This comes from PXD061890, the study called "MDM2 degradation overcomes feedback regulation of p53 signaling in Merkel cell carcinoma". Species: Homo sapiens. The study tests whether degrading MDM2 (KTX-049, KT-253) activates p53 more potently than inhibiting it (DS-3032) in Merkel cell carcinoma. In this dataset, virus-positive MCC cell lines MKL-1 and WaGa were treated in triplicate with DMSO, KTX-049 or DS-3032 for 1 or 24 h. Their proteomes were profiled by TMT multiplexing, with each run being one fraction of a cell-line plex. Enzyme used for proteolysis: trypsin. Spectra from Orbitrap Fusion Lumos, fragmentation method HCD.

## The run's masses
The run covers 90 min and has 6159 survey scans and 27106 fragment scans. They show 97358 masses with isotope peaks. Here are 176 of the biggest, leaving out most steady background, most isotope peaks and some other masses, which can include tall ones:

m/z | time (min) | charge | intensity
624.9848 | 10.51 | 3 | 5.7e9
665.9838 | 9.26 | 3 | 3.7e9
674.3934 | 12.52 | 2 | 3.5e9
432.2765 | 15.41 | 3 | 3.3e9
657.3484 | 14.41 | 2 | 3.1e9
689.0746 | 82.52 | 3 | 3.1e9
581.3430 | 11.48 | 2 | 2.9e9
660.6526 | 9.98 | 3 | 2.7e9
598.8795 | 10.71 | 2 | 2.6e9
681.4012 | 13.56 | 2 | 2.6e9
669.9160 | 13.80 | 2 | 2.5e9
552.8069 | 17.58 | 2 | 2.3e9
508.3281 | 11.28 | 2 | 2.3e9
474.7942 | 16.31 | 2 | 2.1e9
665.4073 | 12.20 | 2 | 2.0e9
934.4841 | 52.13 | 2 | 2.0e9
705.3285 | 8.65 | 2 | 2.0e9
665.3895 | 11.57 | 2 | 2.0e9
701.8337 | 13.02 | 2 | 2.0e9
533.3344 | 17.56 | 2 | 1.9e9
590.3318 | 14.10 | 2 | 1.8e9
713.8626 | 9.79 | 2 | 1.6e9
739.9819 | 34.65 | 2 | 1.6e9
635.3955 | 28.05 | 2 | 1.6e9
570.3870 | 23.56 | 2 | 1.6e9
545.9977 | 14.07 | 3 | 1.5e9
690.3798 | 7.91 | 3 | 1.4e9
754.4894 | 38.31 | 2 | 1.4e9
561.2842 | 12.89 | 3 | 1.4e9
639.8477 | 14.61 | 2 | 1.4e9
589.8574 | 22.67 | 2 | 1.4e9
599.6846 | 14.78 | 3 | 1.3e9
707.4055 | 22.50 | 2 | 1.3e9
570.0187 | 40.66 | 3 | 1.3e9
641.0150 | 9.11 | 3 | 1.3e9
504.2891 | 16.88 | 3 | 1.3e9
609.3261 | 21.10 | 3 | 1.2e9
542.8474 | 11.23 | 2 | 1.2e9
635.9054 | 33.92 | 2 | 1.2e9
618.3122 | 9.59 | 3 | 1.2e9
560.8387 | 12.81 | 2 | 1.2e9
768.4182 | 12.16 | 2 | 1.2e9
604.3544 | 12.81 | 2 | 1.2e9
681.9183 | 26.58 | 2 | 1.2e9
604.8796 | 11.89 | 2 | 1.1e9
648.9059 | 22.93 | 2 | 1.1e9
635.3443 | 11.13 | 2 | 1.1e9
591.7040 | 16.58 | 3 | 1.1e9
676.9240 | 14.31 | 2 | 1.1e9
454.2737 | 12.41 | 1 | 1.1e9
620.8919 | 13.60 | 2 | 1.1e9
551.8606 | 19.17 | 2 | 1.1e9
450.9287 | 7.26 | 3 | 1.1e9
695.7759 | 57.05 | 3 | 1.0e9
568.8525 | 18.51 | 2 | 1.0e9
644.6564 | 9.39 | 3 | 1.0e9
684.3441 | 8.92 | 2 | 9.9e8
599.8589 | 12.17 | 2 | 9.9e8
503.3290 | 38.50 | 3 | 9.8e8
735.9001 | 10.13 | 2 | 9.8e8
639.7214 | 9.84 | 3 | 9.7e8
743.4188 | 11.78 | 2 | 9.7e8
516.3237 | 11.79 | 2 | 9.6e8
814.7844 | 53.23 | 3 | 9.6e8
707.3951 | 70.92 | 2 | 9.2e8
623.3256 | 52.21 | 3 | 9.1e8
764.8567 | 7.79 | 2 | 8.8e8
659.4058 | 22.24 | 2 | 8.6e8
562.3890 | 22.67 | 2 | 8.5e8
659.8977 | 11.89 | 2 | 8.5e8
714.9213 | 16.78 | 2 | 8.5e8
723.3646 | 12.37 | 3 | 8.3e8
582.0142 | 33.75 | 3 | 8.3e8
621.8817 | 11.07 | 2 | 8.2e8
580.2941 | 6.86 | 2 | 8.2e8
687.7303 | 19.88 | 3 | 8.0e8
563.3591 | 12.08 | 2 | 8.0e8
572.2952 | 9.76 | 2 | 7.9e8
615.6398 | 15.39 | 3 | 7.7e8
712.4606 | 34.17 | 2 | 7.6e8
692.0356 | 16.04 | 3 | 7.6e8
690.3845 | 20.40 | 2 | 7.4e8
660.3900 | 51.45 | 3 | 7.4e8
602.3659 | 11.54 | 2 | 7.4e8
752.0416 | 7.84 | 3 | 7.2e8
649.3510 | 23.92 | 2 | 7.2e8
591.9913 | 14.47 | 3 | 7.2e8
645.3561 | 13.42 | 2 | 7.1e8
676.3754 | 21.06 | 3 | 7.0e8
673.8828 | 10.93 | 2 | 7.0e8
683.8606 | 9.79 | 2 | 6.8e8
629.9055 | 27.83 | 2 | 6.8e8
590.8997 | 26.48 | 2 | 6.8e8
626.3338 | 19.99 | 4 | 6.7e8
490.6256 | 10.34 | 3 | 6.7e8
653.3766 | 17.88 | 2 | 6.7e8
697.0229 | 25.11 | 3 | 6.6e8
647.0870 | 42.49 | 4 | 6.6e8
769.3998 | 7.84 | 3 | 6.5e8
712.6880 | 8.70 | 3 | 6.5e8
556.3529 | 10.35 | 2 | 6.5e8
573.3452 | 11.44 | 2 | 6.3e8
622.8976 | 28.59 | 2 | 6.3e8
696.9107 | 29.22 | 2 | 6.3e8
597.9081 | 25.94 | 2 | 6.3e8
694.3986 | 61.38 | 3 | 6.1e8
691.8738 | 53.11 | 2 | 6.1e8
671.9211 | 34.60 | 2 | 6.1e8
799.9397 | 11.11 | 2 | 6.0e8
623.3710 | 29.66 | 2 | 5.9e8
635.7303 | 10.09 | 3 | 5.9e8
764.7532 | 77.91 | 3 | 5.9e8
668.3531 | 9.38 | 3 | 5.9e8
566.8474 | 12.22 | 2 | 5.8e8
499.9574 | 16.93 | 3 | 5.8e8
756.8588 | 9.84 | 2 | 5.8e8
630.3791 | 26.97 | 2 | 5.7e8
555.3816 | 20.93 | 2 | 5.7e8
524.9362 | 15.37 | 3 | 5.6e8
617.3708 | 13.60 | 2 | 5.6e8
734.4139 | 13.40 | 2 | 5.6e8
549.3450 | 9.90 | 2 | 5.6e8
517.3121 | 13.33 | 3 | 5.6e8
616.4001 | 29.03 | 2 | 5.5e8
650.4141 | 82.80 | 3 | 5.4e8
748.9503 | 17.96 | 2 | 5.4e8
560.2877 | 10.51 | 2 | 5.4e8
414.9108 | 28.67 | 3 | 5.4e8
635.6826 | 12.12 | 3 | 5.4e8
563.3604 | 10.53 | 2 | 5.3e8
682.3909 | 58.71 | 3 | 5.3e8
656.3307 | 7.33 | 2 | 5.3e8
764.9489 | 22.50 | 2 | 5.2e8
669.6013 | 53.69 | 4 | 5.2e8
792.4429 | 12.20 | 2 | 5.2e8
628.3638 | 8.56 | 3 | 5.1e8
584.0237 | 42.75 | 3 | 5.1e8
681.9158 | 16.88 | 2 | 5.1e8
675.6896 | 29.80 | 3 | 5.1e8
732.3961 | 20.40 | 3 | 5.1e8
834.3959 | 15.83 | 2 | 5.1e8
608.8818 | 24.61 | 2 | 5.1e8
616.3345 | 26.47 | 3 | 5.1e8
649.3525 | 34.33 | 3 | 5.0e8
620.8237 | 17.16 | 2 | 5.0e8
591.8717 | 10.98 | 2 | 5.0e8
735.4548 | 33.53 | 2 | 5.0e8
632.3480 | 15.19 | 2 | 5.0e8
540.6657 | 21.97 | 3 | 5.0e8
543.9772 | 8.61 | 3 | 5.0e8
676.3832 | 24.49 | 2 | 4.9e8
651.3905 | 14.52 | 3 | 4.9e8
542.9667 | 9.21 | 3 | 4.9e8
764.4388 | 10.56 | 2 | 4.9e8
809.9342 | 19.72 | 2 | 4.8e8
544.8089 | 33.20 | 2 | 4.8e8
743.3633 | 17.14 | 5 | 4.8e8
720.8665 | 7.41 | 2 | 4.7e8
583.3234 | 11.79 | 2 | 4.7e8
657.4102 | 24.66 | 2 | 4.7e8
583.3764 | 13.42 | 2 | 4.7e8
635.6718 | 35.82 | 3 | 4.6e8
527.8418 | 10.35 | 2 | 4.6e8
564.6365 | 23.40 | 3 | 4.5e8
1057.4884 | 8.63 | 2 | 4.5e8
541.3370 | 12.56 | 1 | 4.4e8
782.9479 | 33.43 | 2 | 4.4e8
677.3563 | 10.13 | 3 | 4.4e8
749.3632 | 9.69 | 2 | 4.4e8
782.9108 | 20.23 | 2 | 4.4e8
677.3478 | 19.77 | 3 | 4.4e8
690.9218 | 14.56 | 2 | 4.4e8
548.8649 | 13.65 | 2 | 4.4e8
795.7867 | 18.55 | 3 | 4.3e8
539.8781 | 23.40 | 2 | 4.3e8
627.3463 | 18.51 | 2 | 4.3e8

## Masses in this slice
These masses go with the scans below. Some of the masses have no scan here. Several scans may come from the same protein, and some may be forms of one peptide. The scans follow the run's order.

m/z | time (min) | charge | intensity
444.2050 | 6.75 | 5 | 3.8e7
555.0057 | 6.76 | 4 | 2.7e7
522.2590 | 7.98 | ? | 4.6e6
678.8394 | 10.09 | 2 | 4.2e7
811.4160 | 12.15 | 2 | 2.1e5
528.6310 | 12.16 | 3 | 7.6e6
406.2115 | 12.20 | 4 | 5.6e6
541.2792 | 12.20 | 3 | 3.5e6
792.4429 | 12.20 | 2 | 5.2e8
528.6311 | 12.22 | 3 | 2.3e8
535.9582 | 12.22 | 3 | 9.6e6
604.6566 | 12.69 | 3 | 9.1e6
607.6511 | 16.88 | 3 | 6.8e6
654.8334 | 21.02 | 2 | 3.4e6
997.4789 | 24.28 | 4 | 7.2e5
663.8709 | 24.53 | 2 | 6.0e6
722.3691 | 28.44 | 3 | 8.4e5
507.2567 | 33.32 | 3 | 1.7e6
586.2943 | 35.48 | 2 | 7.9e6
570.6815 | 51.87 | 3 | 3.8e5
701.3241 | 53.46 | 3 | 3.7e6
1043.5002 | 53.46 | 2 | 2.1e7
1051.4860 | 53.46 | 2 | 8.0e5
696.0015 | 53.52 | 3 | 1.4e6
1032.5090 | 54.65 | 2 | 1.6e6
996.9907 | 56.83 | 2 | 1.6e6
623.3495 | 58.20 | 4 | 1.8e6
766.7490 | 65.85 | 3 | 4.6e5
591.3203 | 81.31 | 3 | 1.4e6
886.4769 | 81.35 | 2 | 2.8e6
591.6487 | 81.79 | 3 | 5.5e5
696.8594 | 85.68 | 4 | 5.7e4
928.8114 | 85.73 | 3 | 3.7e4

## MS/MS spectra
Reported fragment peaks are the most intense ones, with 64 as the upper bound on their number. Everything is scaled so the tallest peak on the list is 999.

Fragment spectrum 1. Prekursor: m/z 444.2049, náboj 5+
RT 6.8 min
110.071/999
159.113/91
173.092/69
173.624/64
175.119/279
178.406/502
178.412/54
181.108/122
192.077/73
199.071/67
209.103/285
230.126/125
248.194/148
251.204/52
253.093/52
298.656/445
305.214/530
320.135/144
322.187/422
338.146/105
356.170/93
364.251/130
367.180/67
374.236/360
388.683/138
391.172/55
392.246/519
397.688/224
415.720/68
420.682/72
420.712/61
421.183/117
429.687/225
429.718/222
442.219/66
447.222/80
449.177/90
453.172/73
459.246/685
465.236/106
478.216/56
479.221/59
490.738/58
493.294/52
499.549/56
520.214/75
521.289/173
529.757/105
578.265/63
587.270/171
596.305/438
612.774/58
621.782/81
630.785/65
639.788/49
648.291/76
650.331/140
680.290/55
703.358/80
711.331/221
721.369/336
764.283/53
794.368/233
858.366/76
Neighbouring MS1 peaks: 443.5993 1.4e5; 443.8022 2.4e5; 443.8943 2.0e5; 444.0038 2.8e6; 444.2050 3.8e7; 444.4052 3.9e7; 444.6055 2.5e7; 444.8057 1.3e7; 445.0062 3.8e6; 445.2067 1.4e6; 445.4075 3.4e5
Interpretation: [TMTpro]-SEEAHAEDSVM[Oxidation]DHHFR
Estimated confidence: 99%
Fragment ions: 110.071 (Imm-H), 459.246 (y3), 305.214 (tag ion), 392.246 (b1), 298.656 (y4 2+), 596.305 (y4), 322.187 (y2), 721.369 (b4), 209.103 (int(AH)), 175.119 (y1), 794.368 (y6-CH4SO), 429.687 (y6 2+), 397.688 (y6-CH4SO 2+), 429.718 (b5 2+), 711.331 (y5), 521.289 (b2), 587.270 (b8 2+), 320.135 (int(EAH-H2O)), 650.331 (b3), 364.251 (a1), 230.126 (y3 2+), 181.108 (int(AH-CO)), 465.236 (b6 2+), 529.757 (b7 2+), 338.146 (int(EAH)), 356.170 (y5 2+), 621.782 (b9-H2O 2+), 703.358 (b4-H2O), 447.222 (y7-CH4SO 2+), 648.291 (y11-CH4SO 2+), 858.366 (y6), 453.172 (int(HAED)), 420.682 (y6-H2O 2+), 442.219 (y3-NH3), 630.785 (b9 2+), 578.265 (b8-H2O 2+), 420.712 (b5-H2O 2+), 479.221 (y7 2+), 499.549 (y12 3+), 680.290 (y11 2+), 493.294 (a2), 253.093 (int(DH))

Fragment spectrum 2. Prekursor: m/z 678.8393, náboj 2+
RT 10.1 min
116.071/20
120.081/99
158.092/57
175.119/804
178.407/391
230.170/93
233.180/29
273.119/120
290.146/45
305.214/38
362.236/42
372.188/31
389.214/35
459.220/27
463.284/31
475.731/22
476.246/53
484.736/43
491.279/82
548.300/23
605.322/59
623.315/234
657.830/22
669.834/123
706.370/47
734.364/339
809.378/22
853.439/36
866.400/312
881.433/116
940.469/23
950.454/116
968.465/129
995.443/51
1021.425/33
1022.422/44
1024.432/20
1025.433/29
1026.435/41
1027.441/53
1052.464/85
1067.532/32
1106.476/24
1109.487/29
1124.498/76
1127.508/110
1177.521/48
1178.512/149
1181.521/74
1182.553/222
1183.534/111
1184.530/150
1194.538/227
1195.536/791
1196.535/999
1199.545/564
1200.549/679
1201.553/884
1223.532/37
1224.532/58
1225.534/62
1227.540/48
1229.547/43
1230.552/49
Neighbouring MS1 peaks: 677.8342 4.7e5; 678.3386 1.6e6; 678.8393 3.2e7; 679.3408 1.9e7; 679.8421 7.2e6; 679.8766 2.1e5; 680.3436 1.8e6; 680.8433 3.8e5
Interpretation: [TMTpro]-GEGGEFSVDR
Estimated confidence: 99%
Fragment ions: 175.119 (y1), 734.364 (b5), 866.400 (y8), 623.315 (y5), 1182.553 (b9), 968.465 (b7), 669.834 (parent-H2O 2+), 273.119 (y2-NH3), 950.454 (b7-H2O), 881.433 (b6), 120.081 (Imm-F), 491.279 (b2), 605.322 (b4), 158.092 (y1-NH3), 476.246 (y4), 995.443 (y9), 706.370 (a5), 290.146 (y2), 362.236 (b1), 305.214 (tag ion), 853.439 (a6), 389.214 (y3), 1067.532 (b8), 372.188 (y3-NH3), 463.284 (a2), 459.220 (y4-NH3), 940.469 (a7), 548.300 (b3), 809.378 (y7)

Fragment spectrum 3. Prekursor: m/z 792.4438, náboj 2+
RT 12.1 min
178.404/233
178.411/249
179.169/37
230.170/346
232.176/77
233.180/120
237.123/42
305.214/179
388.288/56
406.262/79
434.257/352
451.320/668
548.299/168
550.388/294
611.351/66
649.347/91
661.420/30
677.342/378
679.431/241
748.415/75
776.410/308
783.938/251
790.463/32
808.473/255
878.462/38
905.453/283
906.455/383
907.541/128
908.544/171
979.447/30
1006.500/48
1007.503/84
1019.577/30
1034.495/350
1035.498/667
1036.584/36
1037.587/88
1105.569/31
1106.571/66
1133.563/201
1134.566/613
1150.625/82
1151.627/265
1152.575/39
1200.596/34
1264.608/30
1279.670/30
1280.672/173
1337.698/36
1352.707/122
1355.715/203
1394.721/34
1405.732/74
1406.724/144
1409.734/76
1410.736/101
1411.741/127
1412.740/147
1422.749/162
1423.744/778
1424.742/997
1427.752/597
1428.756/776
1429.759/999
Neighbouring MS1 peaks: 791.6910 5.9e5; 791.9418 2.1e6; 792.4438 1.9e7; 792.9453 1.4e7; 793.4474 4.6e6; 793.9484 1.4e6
Interpretation: [TMTpro]-ENEVEEVK[TMTpro]
Estimated confidence: 99%
Fragment ions: 451.320 (y1), 677.342 (b3), 434.257 (b1), 1034.495 (b6), 776.410 (b4), 550.388 (y2), 905.453 (b5), 808.473 (y4), 679.431 (y3), 1133.563 (b7), 305.214 (tag ion), 548.299 (b2), 907.541 (y5), 649.347 (a3), 1150.625 (y7), 406.262 (a1), 748.415 (a4), 1006.500 (a6), 1036.584 (y6), 790.463 (y4-H2O), 1105.569 (a7), 661.420 (y3-H2O)

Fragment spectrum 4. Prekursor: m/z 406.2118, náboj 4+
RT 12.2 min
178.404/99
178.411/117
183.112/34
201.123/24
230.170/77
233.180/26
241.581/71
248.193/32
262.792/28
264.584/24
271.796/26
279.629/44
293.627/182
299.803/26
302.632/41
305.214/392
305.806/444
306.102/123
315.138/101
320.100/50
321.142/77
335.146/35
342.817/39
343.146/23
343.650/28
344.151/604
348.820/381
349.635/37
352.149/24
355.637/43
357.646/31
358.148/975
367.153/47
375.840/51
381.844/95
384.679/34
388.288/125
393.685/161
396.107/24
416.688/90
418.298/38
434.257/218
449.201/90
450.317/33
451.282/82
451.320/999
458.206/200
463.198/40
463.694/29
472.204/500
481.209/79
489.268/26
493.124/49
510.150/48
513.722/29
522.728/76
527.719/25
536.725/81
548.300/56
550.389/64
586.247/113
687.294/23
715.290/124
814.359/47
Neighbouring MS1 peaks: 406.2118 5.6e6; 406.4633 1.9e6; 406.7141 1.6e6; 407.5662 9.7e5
Relative to scan 3, this peptide measures about 37.95 Da heavier. Shared peaks include scan 3's y1 and y2. Moved by the same mass: that scan's b1 to 472.204, b2 to 586.247, b3 to 715.290, b4 to 814.359.
Interpretation: [TMTpro]-ENEVEEVK[TMTpro] plus a calcium ion in place of two protons (+37.947 Da), site not determined
Estimated confidence: 90%
Fragment ions: 451.320 (y1), 472.204 (b1), 305.214 (tag ion), 715.290 (b3), 586.247 (b2), 550.389 (y2), 814.359 (b4), 687.294 (a3)

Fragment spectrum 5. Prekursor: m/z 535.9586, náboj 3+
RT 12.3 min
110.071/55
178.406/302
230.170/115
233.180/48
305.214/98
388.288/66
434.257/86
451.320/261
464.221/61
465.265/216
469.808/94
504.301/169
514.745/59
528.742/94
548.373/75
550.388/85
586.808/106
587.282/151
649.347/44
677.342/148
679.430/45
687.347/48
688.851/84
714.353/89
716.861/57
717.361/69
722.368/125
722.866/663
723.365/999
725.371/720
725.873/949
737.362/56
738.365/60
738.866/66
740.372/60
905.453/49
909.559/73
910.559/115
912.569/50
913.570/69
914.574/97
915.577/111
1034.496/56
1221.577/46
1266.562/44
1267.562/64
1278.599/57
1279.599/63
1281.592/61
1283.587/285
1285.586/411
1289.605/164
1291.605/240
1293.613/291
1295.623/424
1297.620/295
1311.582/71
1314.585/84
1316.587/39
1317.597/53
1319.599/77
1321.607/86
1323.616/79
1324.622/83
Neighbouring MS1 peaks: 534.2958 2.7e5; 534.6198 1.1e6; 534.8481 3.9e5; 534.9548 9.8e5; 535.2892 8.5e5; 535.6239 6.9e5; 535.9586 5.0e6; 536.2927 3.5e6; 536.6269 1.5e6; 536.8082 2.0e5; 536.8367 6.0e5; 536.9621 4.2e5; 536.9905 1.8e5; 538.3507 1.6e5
Interpretation: [TMTpro]-ENEVEEVK[TMTpro] with a sodium ion in place of a proton (+21.982 Da); the site is not settled
Estimated confidence: 40%
Fragment ions: 451.320 (y1), 465.265 (y5 2+), 677.342 (b3), 586.808 (y7 2+), 305.214 (tag ion), 434.257 (b1), 550.388 (y2), 679.430 (y3), 649.347 (a3)

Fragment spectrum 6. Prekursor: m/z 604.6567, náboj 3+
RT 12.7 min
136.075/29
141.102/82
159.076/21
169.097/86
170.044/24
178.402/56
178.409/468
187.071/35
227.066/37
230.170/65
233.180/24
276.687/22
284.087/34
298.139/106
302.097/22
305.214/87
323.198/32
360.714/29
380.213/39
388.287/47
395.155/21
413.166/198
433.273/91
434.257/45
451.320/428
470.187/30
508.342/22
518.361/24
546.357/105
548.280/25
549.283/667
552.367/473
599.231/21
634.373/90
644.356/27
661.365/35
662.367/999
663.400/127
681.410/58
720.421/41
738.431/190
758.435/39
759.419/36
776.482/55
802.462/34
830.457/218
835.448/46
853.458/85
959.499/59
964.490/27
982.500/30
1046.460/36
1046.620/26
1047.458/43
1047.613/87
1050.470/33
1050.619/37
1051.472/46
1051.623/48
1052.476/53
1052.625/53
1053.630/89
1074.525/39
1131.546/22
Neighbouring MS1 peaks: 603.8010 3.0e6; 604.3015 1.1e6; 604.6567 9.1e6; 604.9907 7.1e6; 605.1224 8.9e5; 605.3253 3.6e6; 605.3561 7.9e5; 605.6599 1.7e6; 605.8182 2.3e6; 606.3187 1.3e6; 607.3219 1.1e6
Interpretation: unassigned

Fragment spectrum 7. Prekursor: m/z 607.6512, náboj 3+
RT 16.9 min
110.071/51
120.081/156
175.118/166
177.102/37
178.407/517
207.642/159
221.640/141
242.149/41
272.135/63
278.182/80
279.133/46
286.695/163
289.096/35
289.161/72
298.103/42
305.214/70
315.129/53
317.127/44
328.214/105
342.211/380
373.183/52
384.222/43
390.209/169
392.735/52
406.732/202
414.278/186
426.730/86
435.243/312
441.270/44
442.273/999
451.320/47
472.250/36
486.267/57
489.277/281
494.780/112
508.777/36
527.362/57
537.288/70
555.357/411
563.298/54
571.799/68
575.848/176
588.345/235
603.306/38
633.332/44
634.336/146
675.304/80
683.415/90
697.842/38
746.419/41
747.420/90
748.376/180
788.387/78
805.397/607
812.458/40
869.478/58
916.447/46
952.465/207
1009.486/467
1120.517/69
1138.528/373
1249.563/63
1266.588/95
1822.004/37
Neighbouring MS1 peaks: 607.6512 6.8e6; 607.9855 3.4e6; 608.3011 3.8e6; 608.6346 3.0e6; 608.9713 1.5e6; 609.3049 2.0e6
Interpretation: [TMTpro]-HLQEGFGC[Carbamidomethyl]VVTNR
Estimated confidence: 99%
Fragment ions: 442.273 (b1), 805.397 (y7), 1009.486 (y9), 555.357 (b2), 342.211 (b3 2+), 1138.528 (y10), 435.243 (b5 2+), 489.277 (y4), 588.345 (y5), 952.465 (y8), 406.732 (b4 2+), 414.278 (a1), 748.376 (y6), 390.209 (y3), 175.118 (y1), 120.081 (Imm-F), 221.640 (b1 2+), 1266.588 (y11), 683.415 (b3), 426.730 (b5-NH3 2+), 278.182 (b2 2+), 289.161 (y2), 537.288 (b7 2+), 305.214 (tag ion), 1120.517 (y10-H2O), 1249.563 (y11-NH3), 272.135 (y2-NH3), 869.478 (b5), 527.362 (a2), 315.129 (int(QEG)), 373.183 (y3-NH3), 110.071 (Imm-H), 317.127 (int(GC[Carbamidomethyl]V)), 242.149 (int(LQ)), 812.458 (b4), 508.777 (b6 2+), 472.250 (y4-NH3)

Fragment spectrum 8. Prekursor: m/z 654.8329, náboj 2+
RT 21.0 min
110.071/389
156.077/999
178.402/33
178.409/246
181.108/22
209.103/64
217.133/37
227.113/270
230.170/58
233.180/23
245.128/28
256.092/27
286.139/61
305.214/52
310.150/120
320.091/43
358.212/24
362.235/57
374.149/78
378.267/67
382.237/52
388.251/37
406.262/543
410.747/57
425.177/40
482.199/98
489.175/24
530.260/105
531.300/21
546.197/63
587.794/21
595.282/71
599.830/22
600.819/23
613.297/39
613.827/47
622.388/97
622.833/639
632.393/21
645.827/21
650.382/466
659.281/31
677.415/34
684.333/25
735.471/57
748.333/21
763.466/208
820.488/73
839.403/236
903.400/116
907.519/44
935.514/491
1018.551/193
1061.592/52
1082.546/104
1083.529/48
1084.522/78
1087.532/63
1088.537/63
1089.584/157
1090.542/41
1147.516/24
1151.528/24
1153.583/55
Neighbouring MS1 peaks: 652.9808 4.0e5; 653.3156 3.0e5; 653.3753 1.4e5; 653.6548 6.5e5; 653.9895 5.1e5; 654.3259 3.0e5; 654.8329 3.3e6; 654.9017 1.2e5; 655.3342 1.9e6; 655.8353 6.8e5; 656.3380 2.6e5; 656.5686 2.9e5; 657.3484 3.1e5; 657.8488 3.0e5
Interpretation: [TMTpro]-TPFLGDM[Oxidation]AH
Estimated confidence: 99%
Fragment ions: 156.077 (y1), 622.833 (parent-CH4SO 2+), 406.262 (b1), 935.514 (b6), 650.382 (b3), 110.071 (Imm-H), 227.113 (y2), 839.403 (y8-CH4SO), 763.466 (b4), 1018.551 (b7-CH4SO), 1089.584 (b8-CH4SO), 310.150 (y3-CH4SO), 903.400 (y8), 530.260 (int(PFLGD)), 1082.546 (b7), 482.199 (y5-CH4SO), 622.388 (a3), 374.149 (y3), 820.488 (b5), 595.282 (y6-CH4SO), 378.267 (a1), 209.103 (y2-H2O), 546.197 (y5), 286.139 (int(LGD)), 735.471 (a4), 1153.583 (b8), 305.214 (tag ion), 907.519 (a6), 320.091 (int(GDM[Oxidation])), 425.177 (y4-CH4SO), 217.133 (int(PF-CO)), 659.281 (y6), 245.128 (int(PF)), 489.175 (y4), 358.212 (int(PFL)), 645.827 (parent-H2O 2+)

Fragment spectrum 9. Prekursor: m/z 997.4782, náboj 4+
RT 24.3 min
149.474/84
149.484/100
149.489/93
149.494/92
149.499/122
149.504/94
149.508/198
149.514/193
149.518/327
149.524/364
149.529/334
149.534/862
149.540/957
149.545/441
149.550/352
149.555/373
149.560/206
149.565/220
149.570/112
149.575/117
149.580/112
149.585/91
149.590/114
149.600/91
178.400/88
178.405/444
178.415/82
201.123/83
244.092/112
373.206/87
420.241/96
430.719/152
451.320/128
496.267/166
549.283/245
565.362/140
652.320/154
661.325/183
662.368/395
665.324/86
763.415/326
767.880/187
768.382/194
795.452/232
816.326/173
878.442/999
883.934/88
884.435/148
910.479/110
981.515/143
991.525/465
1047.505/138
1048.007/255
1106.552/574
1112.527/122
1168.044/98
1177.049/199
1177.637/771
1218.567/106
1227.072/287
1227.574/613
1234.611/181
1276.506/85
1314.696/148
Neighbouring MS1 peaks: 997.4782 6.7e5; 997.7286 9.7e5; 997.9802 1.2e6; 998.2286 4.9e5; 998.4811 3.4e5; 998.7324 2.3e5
Interpretation: [TMTpro]-DELTDLDQSNVTEETPEGEEHHPVADTENK[TMTpro]
Estimated confidence: 99%
Fragment ions: 878.442 (b5), 1177.637 (y8), 1227.574 (y19 2+ isotope), 1106.552 (b7), 991.525 (b6), 662.368 (b3), 763.415 (b4), 1227.072 (y19 2+), 1048.007 (y16 2+ isotope), 549.283 (b2), 795.452 (y4), 1234.611 (b8), 884.435 (y13 2+ isotope), 1314.696 (y9), 981.515 (y6), 565.362 (y2), 1047.505 (y16 2+), 451.320 (y1), 910.479 (y5), 1218.567 (y19-NH3 2+), 1168.044 (y18-NH3 2+), 420.241 (b1), 883.934 (y13 2+)

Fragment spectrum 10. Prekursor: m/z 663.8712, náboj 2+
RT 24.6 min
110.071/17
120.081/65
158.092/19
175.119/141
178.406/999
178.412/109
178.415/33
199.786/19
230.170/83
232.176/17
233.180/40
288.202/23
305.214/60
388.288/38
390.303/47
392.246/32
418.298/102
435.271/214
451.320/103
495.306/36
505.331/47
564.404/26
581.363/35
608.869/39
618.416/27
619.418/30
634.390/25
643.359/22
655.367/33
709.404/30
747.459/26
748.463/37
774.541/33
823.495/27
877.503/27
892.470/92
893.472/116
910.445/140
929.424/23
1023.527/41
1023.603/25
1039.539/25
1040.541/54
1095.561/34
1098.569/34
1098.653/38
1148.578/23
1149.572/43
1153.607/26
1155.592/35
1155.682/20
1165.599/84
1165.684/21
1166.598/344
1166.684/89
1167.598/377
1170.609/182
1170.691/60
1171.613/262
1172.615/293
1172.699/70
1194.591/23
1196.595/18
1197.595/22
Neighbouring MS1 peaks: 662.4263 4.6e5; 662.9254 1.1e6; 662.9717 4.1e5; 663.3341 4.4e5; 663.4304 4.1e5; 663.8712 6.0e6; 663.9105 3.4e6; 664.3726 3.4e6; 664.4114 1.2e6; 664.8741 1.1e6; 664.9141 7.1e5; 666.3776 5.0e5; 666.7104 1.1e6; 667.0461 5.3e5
Interpretation: [TMTpro]-ISQSGDFLR
Estimated confidence: 99%
Fragment ions: 435.271 (y3), 175.119 (y1), 418.298 (b1), 892.470 (b6), 120.081 (Imm-F), 305.214 (tag ion), 390.303 (a1), 505.331 (b2), 1039.539 (b7), 288.202 (y2), 158.092 (y1-NH3)

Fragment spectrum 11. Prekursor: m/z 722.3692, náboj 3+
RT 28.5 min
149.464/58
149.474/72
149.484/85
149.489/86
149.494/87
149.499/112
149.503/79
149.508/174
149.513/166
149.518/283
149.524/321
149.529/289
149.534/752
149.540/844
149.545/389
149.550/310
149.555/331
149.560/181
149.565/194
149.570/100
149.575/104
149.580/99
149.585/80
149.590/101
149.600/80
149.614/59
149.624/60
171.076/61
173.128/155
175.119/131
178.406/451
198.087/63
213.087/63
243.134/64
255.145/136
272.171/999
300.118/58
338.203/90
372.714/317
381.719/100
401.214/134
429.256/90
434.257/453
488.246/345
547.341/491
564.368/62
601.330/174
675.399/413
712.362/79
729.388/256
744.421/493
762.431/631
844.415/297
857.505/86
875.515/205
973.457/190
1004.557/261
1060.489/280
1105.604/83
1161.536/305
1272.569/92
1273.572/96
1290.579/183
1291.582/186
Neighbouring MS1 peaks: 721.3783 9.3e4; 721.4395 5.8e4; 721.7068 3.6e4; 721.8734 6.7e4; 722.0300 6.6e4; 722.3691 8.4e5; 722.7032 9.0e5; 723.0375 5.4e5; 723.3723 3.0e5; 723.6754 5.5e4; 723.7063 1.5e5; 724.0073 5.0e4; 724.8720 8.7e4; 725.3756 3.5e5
Interpretation: [TMTpro]-EIQSLETSEDQLSEPR
Estimated confidence: 99%
Fragment ions: 272.171 (y2), 762.431 (b4), 744.421 (b4-H2O), 547.341 (b2), 434.257 (b1), 675.399 (b3), 488.246 (y4), 1161.536 (y10), 844.415 (y7), 1060.489 (y9), 1004.557 (b6), 729.388 (y6), 875.515 (b5), 973.457 (y8), 1291.582 (y11 isotope), 1290.579 (y11), 601.330 (y5), 255.145 (y2-NH3), 401.214 (y3), 175.119 (y1), 1273.572 (y11-H2O isotope), 1272.569 (y11-H2O), 857.505 (b5-H2O), 1105.604 (b7), 712.362 (y6-NH3), 243.134 (int(LE))

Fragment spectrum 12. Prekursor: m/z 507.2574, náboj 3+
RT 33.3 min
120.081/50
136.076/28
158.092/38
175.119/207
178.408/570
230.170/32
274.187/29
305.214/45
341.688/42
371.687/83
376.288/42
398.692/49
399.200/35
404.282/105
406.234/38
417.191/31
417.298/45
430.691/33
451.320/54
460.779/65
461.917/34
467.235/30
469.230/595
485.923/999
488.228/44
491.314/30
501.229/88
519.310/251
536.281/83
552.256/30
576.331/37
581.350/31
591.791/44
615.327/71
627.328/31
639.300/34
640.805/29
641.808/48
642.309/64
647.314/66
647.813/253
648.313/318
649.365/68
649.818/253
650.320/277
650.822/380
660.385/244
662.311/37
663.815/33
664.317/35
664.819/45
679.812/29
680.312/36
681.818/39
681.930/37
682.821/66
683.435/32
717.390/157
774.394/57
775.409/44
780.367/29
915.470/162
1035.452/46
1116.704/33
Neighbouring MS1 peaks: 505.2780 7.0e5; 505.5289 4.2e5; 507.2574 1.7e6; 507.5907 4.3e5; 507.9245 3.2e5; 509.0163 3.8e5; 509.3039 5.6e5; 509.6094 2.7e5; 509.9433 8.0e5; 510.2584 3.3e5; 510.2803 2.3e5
Interpretation: none found

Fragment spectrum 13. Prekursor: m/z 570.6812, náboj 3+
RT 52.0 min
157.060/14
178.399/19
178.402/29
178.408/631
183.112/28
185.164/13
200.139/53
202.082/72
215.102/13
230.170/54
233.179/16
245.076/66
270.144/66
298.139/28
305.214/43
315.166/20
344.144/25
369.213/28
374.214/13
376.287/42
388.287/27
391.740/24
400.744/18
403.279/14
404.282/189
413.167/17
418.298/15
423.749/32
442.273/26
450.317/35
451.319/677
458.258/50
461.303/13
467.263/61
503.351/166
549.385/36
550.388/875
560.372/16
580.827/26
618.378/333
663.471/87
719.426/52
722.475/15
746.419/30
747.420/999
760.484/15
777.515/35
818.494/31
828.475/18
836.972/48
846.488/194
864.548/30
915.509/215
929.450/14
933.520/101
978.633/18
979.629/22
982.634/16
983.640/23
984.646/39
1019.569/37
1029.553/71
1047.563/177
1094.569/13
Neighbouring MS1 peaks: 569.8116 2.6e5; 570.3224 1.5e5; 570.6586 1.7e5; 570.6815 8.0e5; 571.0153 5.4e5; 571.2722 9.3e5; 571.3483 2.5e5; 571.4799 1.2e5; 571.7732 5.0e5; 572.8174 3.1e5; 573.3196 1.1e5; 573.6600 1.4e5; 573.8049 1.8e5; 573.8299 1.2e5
Interpretation: [TMTpro]-VVDEVSNIVK[TMTpro]
Estimated confidence: 99%
Fragment ions: 747.420 (b4), 550.388 (y2), 451.319 (y1), 618.378 (b3), 915.509 (b6-H2O), 846.488 (b5), 404.282 (b1), 1047.563 (b7), 503.351 (b2), 933.520 (b6), 663.471 (y3), 202.082 (int(SN)), 1029.553 (b7-H2O), 245.076 (int(DE)), 719.426 (a4), 305.214 (tag ion), 376.287 (a1), 1019.569 (a7), 777.515 (y4), 818.494 (a5), 864.548 (y5), 344.144 (int(VDE)), 315.166 (int(SNI)), 828.475 (b5-H2O), 760.484 (y4-NH3), 215.102 (int(VD))

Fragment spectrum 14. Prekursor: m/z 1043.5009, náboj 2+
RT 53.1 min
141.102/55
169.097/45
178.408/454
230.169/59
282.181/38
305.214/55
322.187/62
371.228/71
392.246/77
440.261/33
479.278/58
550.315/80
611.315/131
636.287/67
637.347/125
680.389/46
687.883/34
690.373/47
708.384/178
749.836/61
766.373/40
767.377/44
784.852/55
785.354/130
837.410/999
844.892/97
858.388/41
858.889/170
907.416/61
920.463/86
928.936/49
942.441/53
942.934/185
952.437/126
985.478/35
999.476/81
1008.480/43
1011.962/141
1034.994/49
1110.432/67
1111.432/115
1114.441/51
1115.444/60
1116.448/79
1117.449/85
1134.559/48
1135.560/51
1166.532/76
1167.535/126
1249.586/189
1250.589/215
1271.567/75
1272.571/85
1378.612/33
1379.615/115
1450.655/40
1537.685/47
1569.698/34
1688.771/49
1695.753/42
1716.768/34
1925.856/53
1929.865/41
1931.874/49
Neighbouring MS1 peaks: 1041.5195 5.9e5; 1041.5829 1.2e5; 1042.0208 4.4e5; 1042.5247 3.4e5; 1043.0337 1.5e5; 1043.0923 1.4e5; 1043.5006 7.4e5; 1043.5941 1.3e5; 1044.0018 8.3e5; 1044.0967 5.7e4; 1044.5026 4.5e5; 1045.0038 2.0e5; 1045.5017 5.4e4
Interpretation: [TMTpro]-SSASAPDVDDPEAFPALA + a sodium ion in place of a proton (+21.982 Da) (site open)
Estimated confidence: 90%
Fragment ions: 837.410 (y8), 1250.589 (b10 isotope), 1249.586 (b10), 708.384 (b5), 952.437 (y9), 637.347 (b4), 920.463 (b7), 550.315 (b3), 392.246 (b1), 1166.532 (y11), 371.228 (y4), 479.278 (b2), 305.214 (tag ion), 1135.560 (b9 isotope), 1034.994 (parent-NH3 2+), 1134.559 (b9), 690.373 (b5-H2O), 680.389 (a5), 282.181 (int(PAL)), 1378.612 (y13)

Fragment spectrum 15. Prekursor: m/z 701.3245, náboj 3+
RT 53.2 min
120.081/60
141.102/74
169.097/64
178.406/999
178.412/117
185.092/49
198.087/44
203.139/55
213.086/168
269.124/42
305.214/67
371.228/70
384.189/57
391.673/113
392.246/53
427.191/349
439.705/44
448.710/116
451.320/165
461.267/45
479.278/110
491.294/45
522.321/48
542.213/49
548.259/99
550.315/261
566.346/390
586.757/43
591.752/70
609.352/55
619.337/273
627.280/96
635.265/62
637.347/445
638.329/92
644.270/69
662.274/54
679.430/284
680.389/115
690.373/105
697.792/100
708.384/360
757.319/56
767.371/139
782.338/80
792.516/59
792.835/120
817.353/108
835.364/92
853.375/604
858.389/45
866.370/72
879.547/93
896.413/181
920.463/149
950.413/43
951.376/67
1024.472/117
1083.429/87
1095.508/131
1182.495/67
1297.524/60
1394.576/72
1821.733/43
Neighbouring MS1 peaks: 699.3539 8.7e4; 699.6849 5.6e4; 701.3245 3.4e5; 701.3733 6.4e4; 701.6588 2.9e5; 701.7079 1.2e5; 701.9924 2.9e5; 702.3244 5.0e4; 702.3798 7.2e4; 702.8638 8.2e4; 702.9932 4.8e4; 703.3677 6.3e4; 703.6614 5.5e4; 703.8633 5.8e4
Compared with scan 14, the neutral mass is about 15.96 Da heavier. Shared peaks include that scan's b1, b2, b3, b4, b5, b7 and y4. Moved by the same mass: that scan's y8 to 853.375, y11 to 1182.495, y13 to 1394.576.
Interpretation: [TMTpro]-SSASAPDVDDPEAFPALA with a calcium ion in place of two protons (+37.947 Da); the site is not settled
Estimated confidence: 90%
Fragment ions: 853.375 (y8), 637.347 (b4), 708.384 (b5), 619.337 (b4-H2O), 550.315 (b3), 920.463 (b7), 680.389 (a5), 479.278 (b2), 690.373 (b5-H2O), 835.364 (y8-H2O), 1083.429 (y10), 1394.576 (y13), 371.228 (y4), 1182.495 (y11), 305.214 (tag ion), 120.081 (Imm-F), 1297.524 (y12), 203.139 (y2), 609.352 (a4), 392.246 (b1), 542.213 (int(PDVDD)), 522.321 (a3), 461.267 (b2-H2O)

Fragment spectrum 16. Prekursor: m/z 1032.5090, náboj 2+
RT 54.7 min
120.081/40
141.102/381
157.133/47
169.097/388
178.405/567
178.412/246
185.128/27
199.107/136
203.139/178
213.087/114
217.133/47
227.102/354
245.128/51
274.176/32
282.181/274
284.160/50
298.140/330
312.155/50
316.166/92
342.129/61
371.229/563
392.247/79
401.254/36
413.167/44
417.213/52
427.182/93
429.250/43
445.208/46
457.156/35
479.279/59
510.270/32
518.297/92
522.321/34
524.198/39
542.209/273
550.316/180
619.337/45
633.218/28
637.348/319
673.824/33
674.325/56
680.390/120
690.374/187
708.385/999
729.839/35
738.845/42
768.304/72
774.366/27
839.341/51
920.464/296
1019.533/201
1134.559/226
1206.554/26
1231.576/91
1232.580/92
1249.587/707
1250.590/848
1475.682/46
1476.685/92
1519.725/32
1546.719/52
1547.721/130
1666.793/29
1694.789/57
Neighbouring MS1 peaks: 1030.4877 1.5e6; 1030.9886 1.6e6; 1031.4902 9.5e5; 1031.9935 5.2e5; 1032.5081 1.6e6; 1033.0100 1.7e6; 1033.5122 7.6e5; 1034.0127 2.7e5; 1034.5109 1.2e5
Relative to scan 14, the neutral mass is about 21.98 Da lighter. The peaks in common include scan 14's b2, b3, b4, b5, b7, b9, b10 and y4.
Interpretation: [TMTpro]-SSASAPDVDDPEAFPALA
Estimated confidence: 99%
Fragment ions: 708.385 (b5), 1250.590 (b10 isotope), 1249.587 (b10), 371.229 (y4), 169.097 (int(AP)), 141.102 (int(AP-CO)), 227.102 (int(PE)), 298.140 (int(PEA)), 637.348 (b4), 920.464 (b7), 282.181 (int(PAL)), 542.209 (int(PDVDD)), 1134.559 (b9), 1019.533 (b8), 690.374 (b5-H2O), 550.316 (b3), 203.139 (y2), 199.107 (int(PE-CO)), 680.390 (a5), 213.087 (int(PD)), 427.182 (int(PDVD)), 1232.580 (b10-H2O isotope), 316.166 (int(AFP)), 518.297 (y5), 1231.576 (b10-H2O), 392.247 (b1), 342.129 (int(DPE)), 479.279 (b2), 1546.719 (b13), 245.128 (int(FP)), 312.155 (int(PDV)), 217.133 (int(FP-CO)), 445.208 (int(PEAF)), 1475.682 (b12), 619.337 (b4-H2O), 413.167 (int(DPEA)), 429.250 (int(FPAL)), 120.081 (Imm-F), 457.156 (int(DDPE)), 522.321 (a3), 274.176 (y3), 185.128 (y2-H2O)

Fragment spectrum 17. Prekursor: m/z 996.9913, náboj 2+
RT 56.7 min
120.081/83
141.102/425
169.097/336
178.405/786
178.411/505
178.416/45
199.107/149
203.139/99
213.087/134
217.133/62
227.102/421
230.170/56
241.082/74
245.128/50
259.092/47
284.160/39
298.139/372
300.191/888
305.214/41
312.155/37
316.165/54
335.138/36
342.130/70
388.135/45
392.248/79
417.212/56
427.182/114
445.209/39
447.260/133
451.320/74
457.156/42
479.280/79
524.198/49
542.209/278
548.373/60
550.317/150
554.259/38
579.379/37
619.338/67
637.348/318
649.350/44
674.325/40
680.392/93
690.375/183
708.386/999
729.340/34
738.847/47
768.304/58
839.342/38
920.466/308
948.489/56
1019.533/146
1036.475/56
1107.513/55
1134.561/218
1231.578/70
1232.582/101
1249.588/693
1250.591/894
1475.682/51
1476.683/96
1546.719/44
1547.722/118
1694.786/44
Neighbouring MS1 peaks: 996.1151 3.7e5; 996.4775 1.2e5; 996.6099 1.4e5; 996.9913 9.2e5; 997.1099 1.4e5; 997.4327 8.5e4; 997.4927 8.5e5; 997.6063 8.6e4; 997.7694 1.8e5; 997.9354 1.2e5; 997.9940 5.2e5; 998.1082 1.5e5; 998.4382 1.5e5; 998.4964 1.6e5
Relative to scan 16, the neutral mass is about 71.04 Da lighter. Shared peaks include scan 16's b4, b5, b7, b8, b9, b10, b12 and b13. Shifted by that mass: that scan's y3 to 203.139 (y2 here), y4 to 300.191 (y3 here), y5 to 447.260 (y4 here).
Interpretation: [TMTpro]-SSASAPDVDDPEAFPAL
Estimated confidence: 99%
Fragment ions: 708.386 (b5), 1250.591 (b10 isotope), 300.191 (y3), 1249.588 (b10), 141.102 (int(AP-CO)), 227.102 (int(PE)), 298.139 (int(PEA)), 169.097 (int(AP)), 637.348 (b4), 920.466 (b7), 542.209 (int(PDVDD)), 1134.561 (b9), 690.375 (b5-H2O), 550.317 (b3), 199.107 (int(PE-CO)), 1019.533 (b8), 213.087 (int(PD)), 447.260 (y4), 427.182 (int(PDVD)), 1232.582 (b10-H2O isotope), 203.139 (y2), 680.392 (a5), 120.081 (Imm-F), 392.248 (b1), 479.280 (b2), 1231.578 (b10-H2O), 342.130 (int(DPE)), 619.338 (b4-H2O), 217.133 (int(FP-CO)), 316.165 (int(AFP)), 1475.682 (b12), 245.128 (int(FP)), 1546.719 (b13), 457.156 (int(DDPE)), 305.214 (tag ion), 445.209 (int(PEAF)), 312.155 (int(PDV))

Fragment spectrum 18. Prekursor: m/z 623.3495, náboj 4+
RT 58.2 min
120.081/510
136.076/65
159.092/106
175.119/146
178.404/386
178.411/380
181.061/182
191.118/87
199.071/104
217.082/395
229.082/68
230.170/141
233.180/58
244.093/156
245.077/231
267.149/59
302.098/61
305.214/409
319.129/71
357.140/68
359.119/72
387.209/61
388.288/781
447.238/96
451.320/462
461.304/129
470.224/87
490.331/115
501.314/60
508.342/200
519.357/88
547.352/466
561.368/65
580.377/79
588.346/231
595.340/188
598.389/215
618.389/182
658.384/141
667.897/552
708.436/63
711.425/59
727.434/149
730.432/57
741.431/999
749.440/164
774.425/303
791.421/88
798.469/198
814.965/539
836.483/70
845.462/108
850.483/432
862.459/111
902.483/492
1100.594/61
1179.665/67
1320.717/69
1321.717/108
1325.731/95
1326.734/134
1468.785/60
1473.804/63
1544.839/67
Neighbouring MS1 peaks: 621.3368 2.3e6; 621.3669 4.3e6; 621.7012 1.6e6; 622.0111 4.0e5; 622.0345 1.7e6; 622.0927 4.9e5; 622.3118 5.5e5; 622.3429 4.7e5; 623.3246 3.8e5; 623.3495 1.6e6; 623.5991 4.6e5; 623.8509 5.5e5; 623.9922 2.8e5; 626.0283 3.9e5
Interpretation: DEGGK[TMTpro]AFFK[TMTpro]GAWSNVLR
Estimated confidence: 99%
Fragment ions: 741.431 (y10 2+), 667.897 (y9 2+), 814.965 (y11 2+), 120.081 (Imm-F), 902.483 (y8), 547.352 (int(GGK[TMTpro])), 850.483 (y12 2+), 305.214 (tag ion), 217.082 (a2), 774.425 (y6), 245.077 (b2), 588.346 (y5), 618.389 (int(GGK[TMTpro]A)), 749.440 (y15 3+), 244.093 (int(EGG)), 175.119 (y1), 490.331 (int(GK[TMTpro])), 862.459 (b6), 845.462 (y7), 159.092 (Imm-W), 791.421 (b5), 580.377 (int(FK[TMTpro])), 359.119 (b4), 1179.665 (y16-NH3 2+), 561.368 (int(GK[TMTpro]A)), 708.436 (int(GK[TMTpro]AF)), 302.098 (b3), 387.209 (b5-H2O 2+), 501.314 (y4), 711.425 (y13 3+), 730.432 (y14 3+)

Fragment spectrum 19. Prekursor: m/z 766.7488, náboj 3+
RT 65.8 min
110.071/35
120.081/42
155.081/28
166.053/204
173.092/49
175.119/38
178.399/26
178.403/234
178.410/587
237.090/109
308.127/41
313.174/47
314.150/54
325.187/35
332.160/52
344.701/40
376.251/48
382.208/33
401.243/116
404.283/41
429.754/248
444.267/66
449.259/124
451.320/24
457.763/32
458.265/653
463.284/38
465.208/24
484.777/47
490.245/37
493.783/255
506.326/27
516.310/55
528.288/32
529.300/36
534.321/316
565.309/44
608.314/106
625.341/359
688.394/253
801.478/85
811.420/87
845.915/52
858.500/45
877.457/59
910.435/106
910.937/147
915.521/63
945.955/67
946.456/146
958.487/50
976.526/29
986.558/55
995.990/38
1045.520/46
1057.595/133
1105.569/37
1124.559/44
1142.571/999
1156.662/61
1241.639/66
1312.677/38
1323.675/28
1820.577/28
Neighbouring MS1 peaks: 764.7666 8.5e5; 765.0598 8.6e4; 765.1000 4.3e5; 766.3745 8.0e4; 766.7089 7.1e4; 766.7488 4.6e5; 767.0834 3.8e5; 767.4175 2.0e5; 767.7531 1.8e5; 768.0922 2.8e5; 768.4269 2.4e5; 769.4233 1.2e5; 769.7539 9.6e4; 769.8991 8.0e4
Interpretation: [TMTpro]-ASAPGLGGAAVPSFWPPNAAR
Estimated confidence: 99%
Fragment ions: 1142.571 (y10), 625.341 (y6), 534.321 (b3), 688.394 (b5), 1057.595 (b10), 608.314 (y6-NH3), 811.420 (y7), 801.478 (b6), 1241.639 (y11), 915.521 (b8), 1156.662 (b11), 986.558 (b9), 516.310 (b3-H2O), 314.150 (int(PSF-H2O)), 332.160 (int(PSF)), 958.487 (y8), 376.251 (b1), 313.174 (y6 2+), 1045.520 (y9), 858.500 (b7), 1124.559 (y10-H2O), 120.081 (Imm-F), 175.119 (y1), 1312.677 (y12), 463.284 (b2), 325.187 (int(PGLG)), 382.208 (int(PGLGG)), 528.288 (y5), 155.081 (int(PG)), 506.326 (a3)

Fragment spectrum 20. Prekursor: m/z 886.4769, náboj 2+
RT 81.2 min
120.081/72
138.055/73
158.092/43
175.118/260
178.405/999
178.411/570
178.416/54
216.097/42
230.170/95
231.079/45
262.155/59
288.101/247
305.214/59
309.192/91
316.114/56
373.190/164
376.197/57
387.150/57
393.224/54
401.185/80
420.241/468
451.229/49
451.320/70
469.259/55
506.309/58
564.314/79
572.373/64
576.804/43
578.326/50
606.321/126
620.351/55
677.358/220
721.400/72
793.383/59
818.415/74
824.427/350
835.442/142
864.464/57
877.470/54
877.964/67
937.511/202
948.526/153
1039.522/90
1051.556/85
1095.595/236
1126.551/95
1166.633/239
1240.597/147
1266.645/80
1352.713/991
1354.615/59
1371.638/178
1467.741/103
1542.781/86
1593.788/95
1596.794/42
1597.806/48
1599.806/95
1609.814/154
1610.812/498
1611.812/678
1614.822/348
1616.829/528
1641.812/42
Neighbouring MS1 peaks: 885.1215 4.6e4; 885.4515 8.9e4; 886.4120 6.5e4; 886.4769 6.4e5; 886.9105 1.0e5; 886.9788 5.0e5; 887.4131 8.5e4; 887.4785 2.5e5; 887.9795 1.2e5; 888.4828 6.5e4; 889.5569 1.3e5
Interpretation: [TMTpro]-DWAFINTNIFAR
Estimated confidence: 99%
Fragment ions: 1352.713 (y11), 420.241 (b1), 824.427 (b4), 175.118 (y1), 1166.633 (y10), 1095.595 (y9), 677.358 (b3), 937.511 (b5), 948.526 (y8), 835.442 (y7), 606.321 (b2), 1051.556 (b6), 1266.645 (b8), 818.415 (y7-NH3), 721.400 (y6), 120.081 (Imm-F), 877.964 (parent-NH3 2+), 305.214 (tag ion), 506.309 (y4), 376.197 (y3-NH3), 620.351 (y5), 877.470 (parent-H2O 2+), 393.224 (y3), 578.326 (a2), 158.092 (y1-NH3)

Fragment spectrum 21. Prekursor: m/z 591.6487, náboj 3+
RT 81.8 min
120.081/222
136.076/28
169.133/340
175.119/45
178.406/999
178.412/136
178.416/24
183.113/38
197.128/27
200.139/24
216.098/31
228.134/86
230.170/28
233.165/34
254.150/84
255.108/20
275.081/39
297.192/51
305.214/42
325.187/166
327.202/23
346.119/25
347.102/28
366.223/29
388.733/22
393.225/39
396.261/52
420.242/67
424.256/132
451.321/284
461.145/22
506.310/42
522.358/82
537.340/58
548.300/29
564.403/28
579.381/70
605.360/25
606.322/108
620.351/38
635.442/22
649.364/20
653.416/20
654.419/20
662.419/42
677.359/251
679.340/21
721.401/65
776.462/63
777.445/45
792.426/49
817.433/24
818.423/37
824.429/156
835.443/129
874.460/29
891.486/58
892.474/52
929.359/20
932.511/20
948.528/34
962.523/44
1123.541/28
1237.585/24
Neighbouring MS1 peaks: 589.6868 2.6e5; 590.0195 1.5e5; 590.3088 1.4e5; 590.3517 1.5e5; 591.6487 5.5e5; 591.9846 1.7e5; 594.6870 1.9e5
Interpretation: [TMTpro]-DWAFINTNIFAR via the M+1 peak
Estimated confidence: 85%
Fragment ions: 677.359 (b3), 120.081 (Imm-F), 824.429 (b4), 835.443 (y7), 606.322 (b2), 420.242 (b1), 721.401 (y6), 175.119 (y1), 506.310 (y4), 305.214 (tag ion), 393.225 (y3), 620.351 (y5), 818.423 (y7-NH3), 948.528 (y8), 548.300 (y9 2+), 817.433 (y7-H2O), 649.364 (a3)

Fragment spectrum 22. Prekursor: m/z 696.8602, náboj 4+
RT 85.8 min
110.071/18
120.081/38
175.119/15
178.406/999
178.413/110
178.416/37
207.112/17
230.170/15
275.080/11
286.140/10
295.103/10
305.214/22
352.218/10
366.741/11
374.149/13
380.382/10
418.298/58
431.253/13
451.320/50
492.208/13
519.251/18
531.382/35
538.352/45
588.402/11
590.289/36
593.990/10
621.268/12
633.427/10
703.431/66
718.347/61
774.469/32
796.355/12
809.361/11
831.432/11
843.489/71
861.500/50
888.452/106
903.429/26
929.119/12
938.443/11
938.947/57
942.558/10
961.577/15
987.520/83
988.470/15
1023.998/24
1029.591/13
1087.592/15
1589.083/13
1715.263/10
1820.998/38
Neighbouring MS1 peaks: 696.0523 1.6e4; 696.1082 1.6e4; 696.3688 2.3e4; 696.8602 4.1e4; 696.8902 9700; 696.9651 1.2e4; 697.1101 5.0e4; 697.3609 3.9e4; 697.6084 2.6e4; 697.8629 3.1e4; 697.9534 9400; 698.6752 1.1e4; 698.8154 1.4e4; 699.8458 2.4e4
Interpretation: [TMTpro]-LLGDASVSFTENC[Carbamidomethyl]VVGIQANTER
Estimated confidence: 99%
Fragment ions: 888.452 (y8), 987.520 (y9), 843.489 (b6-H2O), 703.431 (b4), 718.347 (y6), 418.298 (b1), 861.500 (b6), 120.081 (Imm-F), 590.289 (y5), 531.382 (b2), 774.469 (b5), 305.214 (tag ion), 519.251 (y4), 175.119 (y1), 374.149 (int(NC[Carbamidomethyl]V)), 1029.591 (b8-H2O), 492.208 (int(FTEN)), 588.402 (b3), 831.432 (y7), 286.140 (int(LGD)), 942.558 (b7-H2O)

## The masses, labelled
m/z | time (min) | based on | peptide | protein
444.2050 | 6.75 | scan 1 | [TMTpro]-SEEAHAEDSVM[Oxidation]DHHFR | SERBP1
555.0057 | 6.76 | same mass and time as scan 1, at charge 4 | [TMTpro]-SEEAHAEDSVM[Oxidation]DHHFR | SERBP1
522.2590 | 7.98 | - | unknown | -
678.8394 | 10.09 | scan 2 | [TMTpro]-GEGGEFSVDR | SERBP1
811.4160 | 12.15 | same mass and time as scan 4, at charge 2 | [TMTpro]-ENEVEEVK[TMTpro] with a calcium ion in place of two protons (+37.947 Da) (unlocalised) | SERBP1
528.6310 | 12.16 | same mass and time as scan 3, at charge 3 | [TMTpro]-ENEVEEVK[TMTpro] | SERBP1
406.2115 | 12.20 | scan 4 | [TMTpro]-ENEVEEVK[TMTpro] plus a calcium ion in place of two protons (+37.947 Da), site not determined | SERBP1
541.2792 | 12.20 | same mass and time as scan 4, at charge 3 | [TMTpro]-ENEVEEVK[TMTpro] plus a calcium ion in place of two protons (+37.947 Da), site not determined | SERBP1
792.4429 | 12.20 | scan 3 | [TMTpro]-ENEVEEVK[TMTpro] | SERBP1
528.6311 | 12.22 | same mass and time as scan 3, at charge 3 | [TMTpro]-ENEVEEVK[TMTpro] | SERBP1
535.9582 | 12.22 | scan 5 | [TMTpro]-ENEVEEVK[TMTpro], carrying a sodium ion in place of a proton (+21.982 Da) at an undetermined site (only a guess) | SERBP1, if the peptide is right
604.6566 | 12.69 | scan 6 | unknown | -
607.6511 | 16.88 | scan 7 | [TMTpro]-HLQEGFGC[Carbamidomethyl]VVTNR | SERBP1
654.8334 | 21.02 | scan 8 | [TMTpro]-TPFLGDM[Oxidation]AH | NT5DC2
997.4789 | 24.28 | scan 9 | [TMTpro]-DELTDLDQSNVTEETPEGEEHHPVADTENK[TMTpro] | a variant or close relative of SERBP1
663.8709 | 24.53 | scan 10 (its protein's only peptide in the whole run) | [TMTpro]-ISQSGDFLR | FKBP9 (rests on one peptide)
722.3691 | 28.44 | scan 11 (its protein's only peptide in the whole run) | [TMTpro]-EIQSLETSEDQLSEPR | TMEM108 (rests on one peptide)
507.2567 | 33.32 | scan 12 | unknown | -
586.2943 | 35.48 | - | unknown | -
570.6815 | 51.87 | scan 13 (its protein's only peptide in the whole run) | [TMTpro]-VVDEVSNIVK[TMTpro] | DYNLT1 (rests on one peptide)
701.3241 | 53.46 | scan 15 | [TMTpro]-SSASAPDVDDPEAFPALA with a calcium ion in place of two protons (+37.947 Da) (unlocalised) | SERBP1
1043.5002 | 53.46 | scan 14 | [TMTpro]-SSASAPDVDDPEAFPALA and a sodium ion in place of a proton (+21.982 Da), position not fixed by the fragments | SERBP1
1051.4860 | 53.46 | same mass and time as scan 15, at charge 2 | [TMTpro]-SSASAPDVDDPEAFPALA with a calcium ion in place of two protons (+37.947 Da); the site is not settled | SERBP1
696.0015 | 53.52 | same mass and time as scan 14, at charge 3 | [TMTpro]-SSASAPDVDDPEAFPALA with a sodium ion in place of a proton (+21.982 Da) (unlocalised) | SERBP1
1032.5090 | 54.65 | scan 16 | [TMTpro]-SSASAPDVDDPEAFPALA | SERBP1
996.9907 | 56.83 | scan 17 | [TMTpro]-SSASAPDVDDPEAFPAL | SERBP1
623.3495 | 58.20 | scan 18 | DEGGK[TMTpro]AFFK[TMTpro]GAWSNVLR | SLC25A5 (or a close relative)
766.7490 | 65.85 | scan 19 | [TMTpro]-ASAPGLGGAAVPSFWPPNAAR | FH
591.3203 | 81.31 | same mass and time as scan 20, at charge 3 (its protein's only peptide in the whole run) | [TMTpro]-DWAFINTNIFAR | SLX9 (rests on one peptide)
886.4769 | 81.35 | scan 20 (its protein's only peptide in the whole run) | [TMTpro]-DWAFINTNIFAR | SLX9 (rests on one peptide)
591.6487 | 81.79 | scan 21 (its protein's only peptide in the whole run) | [TMTpro]-DWAFINTNIFAR via the M+1 peak | SLX9 (rests on one peptide)
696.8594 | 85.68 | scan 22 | [TMTpro]-LLGDASVSFTENC[Carbamidomethyl]VVGIQANTER | FH
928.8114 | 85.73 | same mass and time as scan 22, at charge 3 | [TMTpro]-LLGDASVSFTENC[Carbamidomethyl]VVGIQANTER | FH

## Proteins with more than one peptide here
- Scans 1, 2, 3, 4, 7, 9, 14, 15, 16 and 17: 7 peptides of SERPINE1 mRNA-binding protein 1 (SERBP1, Q8NC51) or of its close relatives. Scan 5 may belong here too.
- Scans 19 and 22: 2 peptides of Fumarate hydratase, mitochondrial (FH, P07954). These scans cover residues 23-43 and 422-444 of its 510 residues.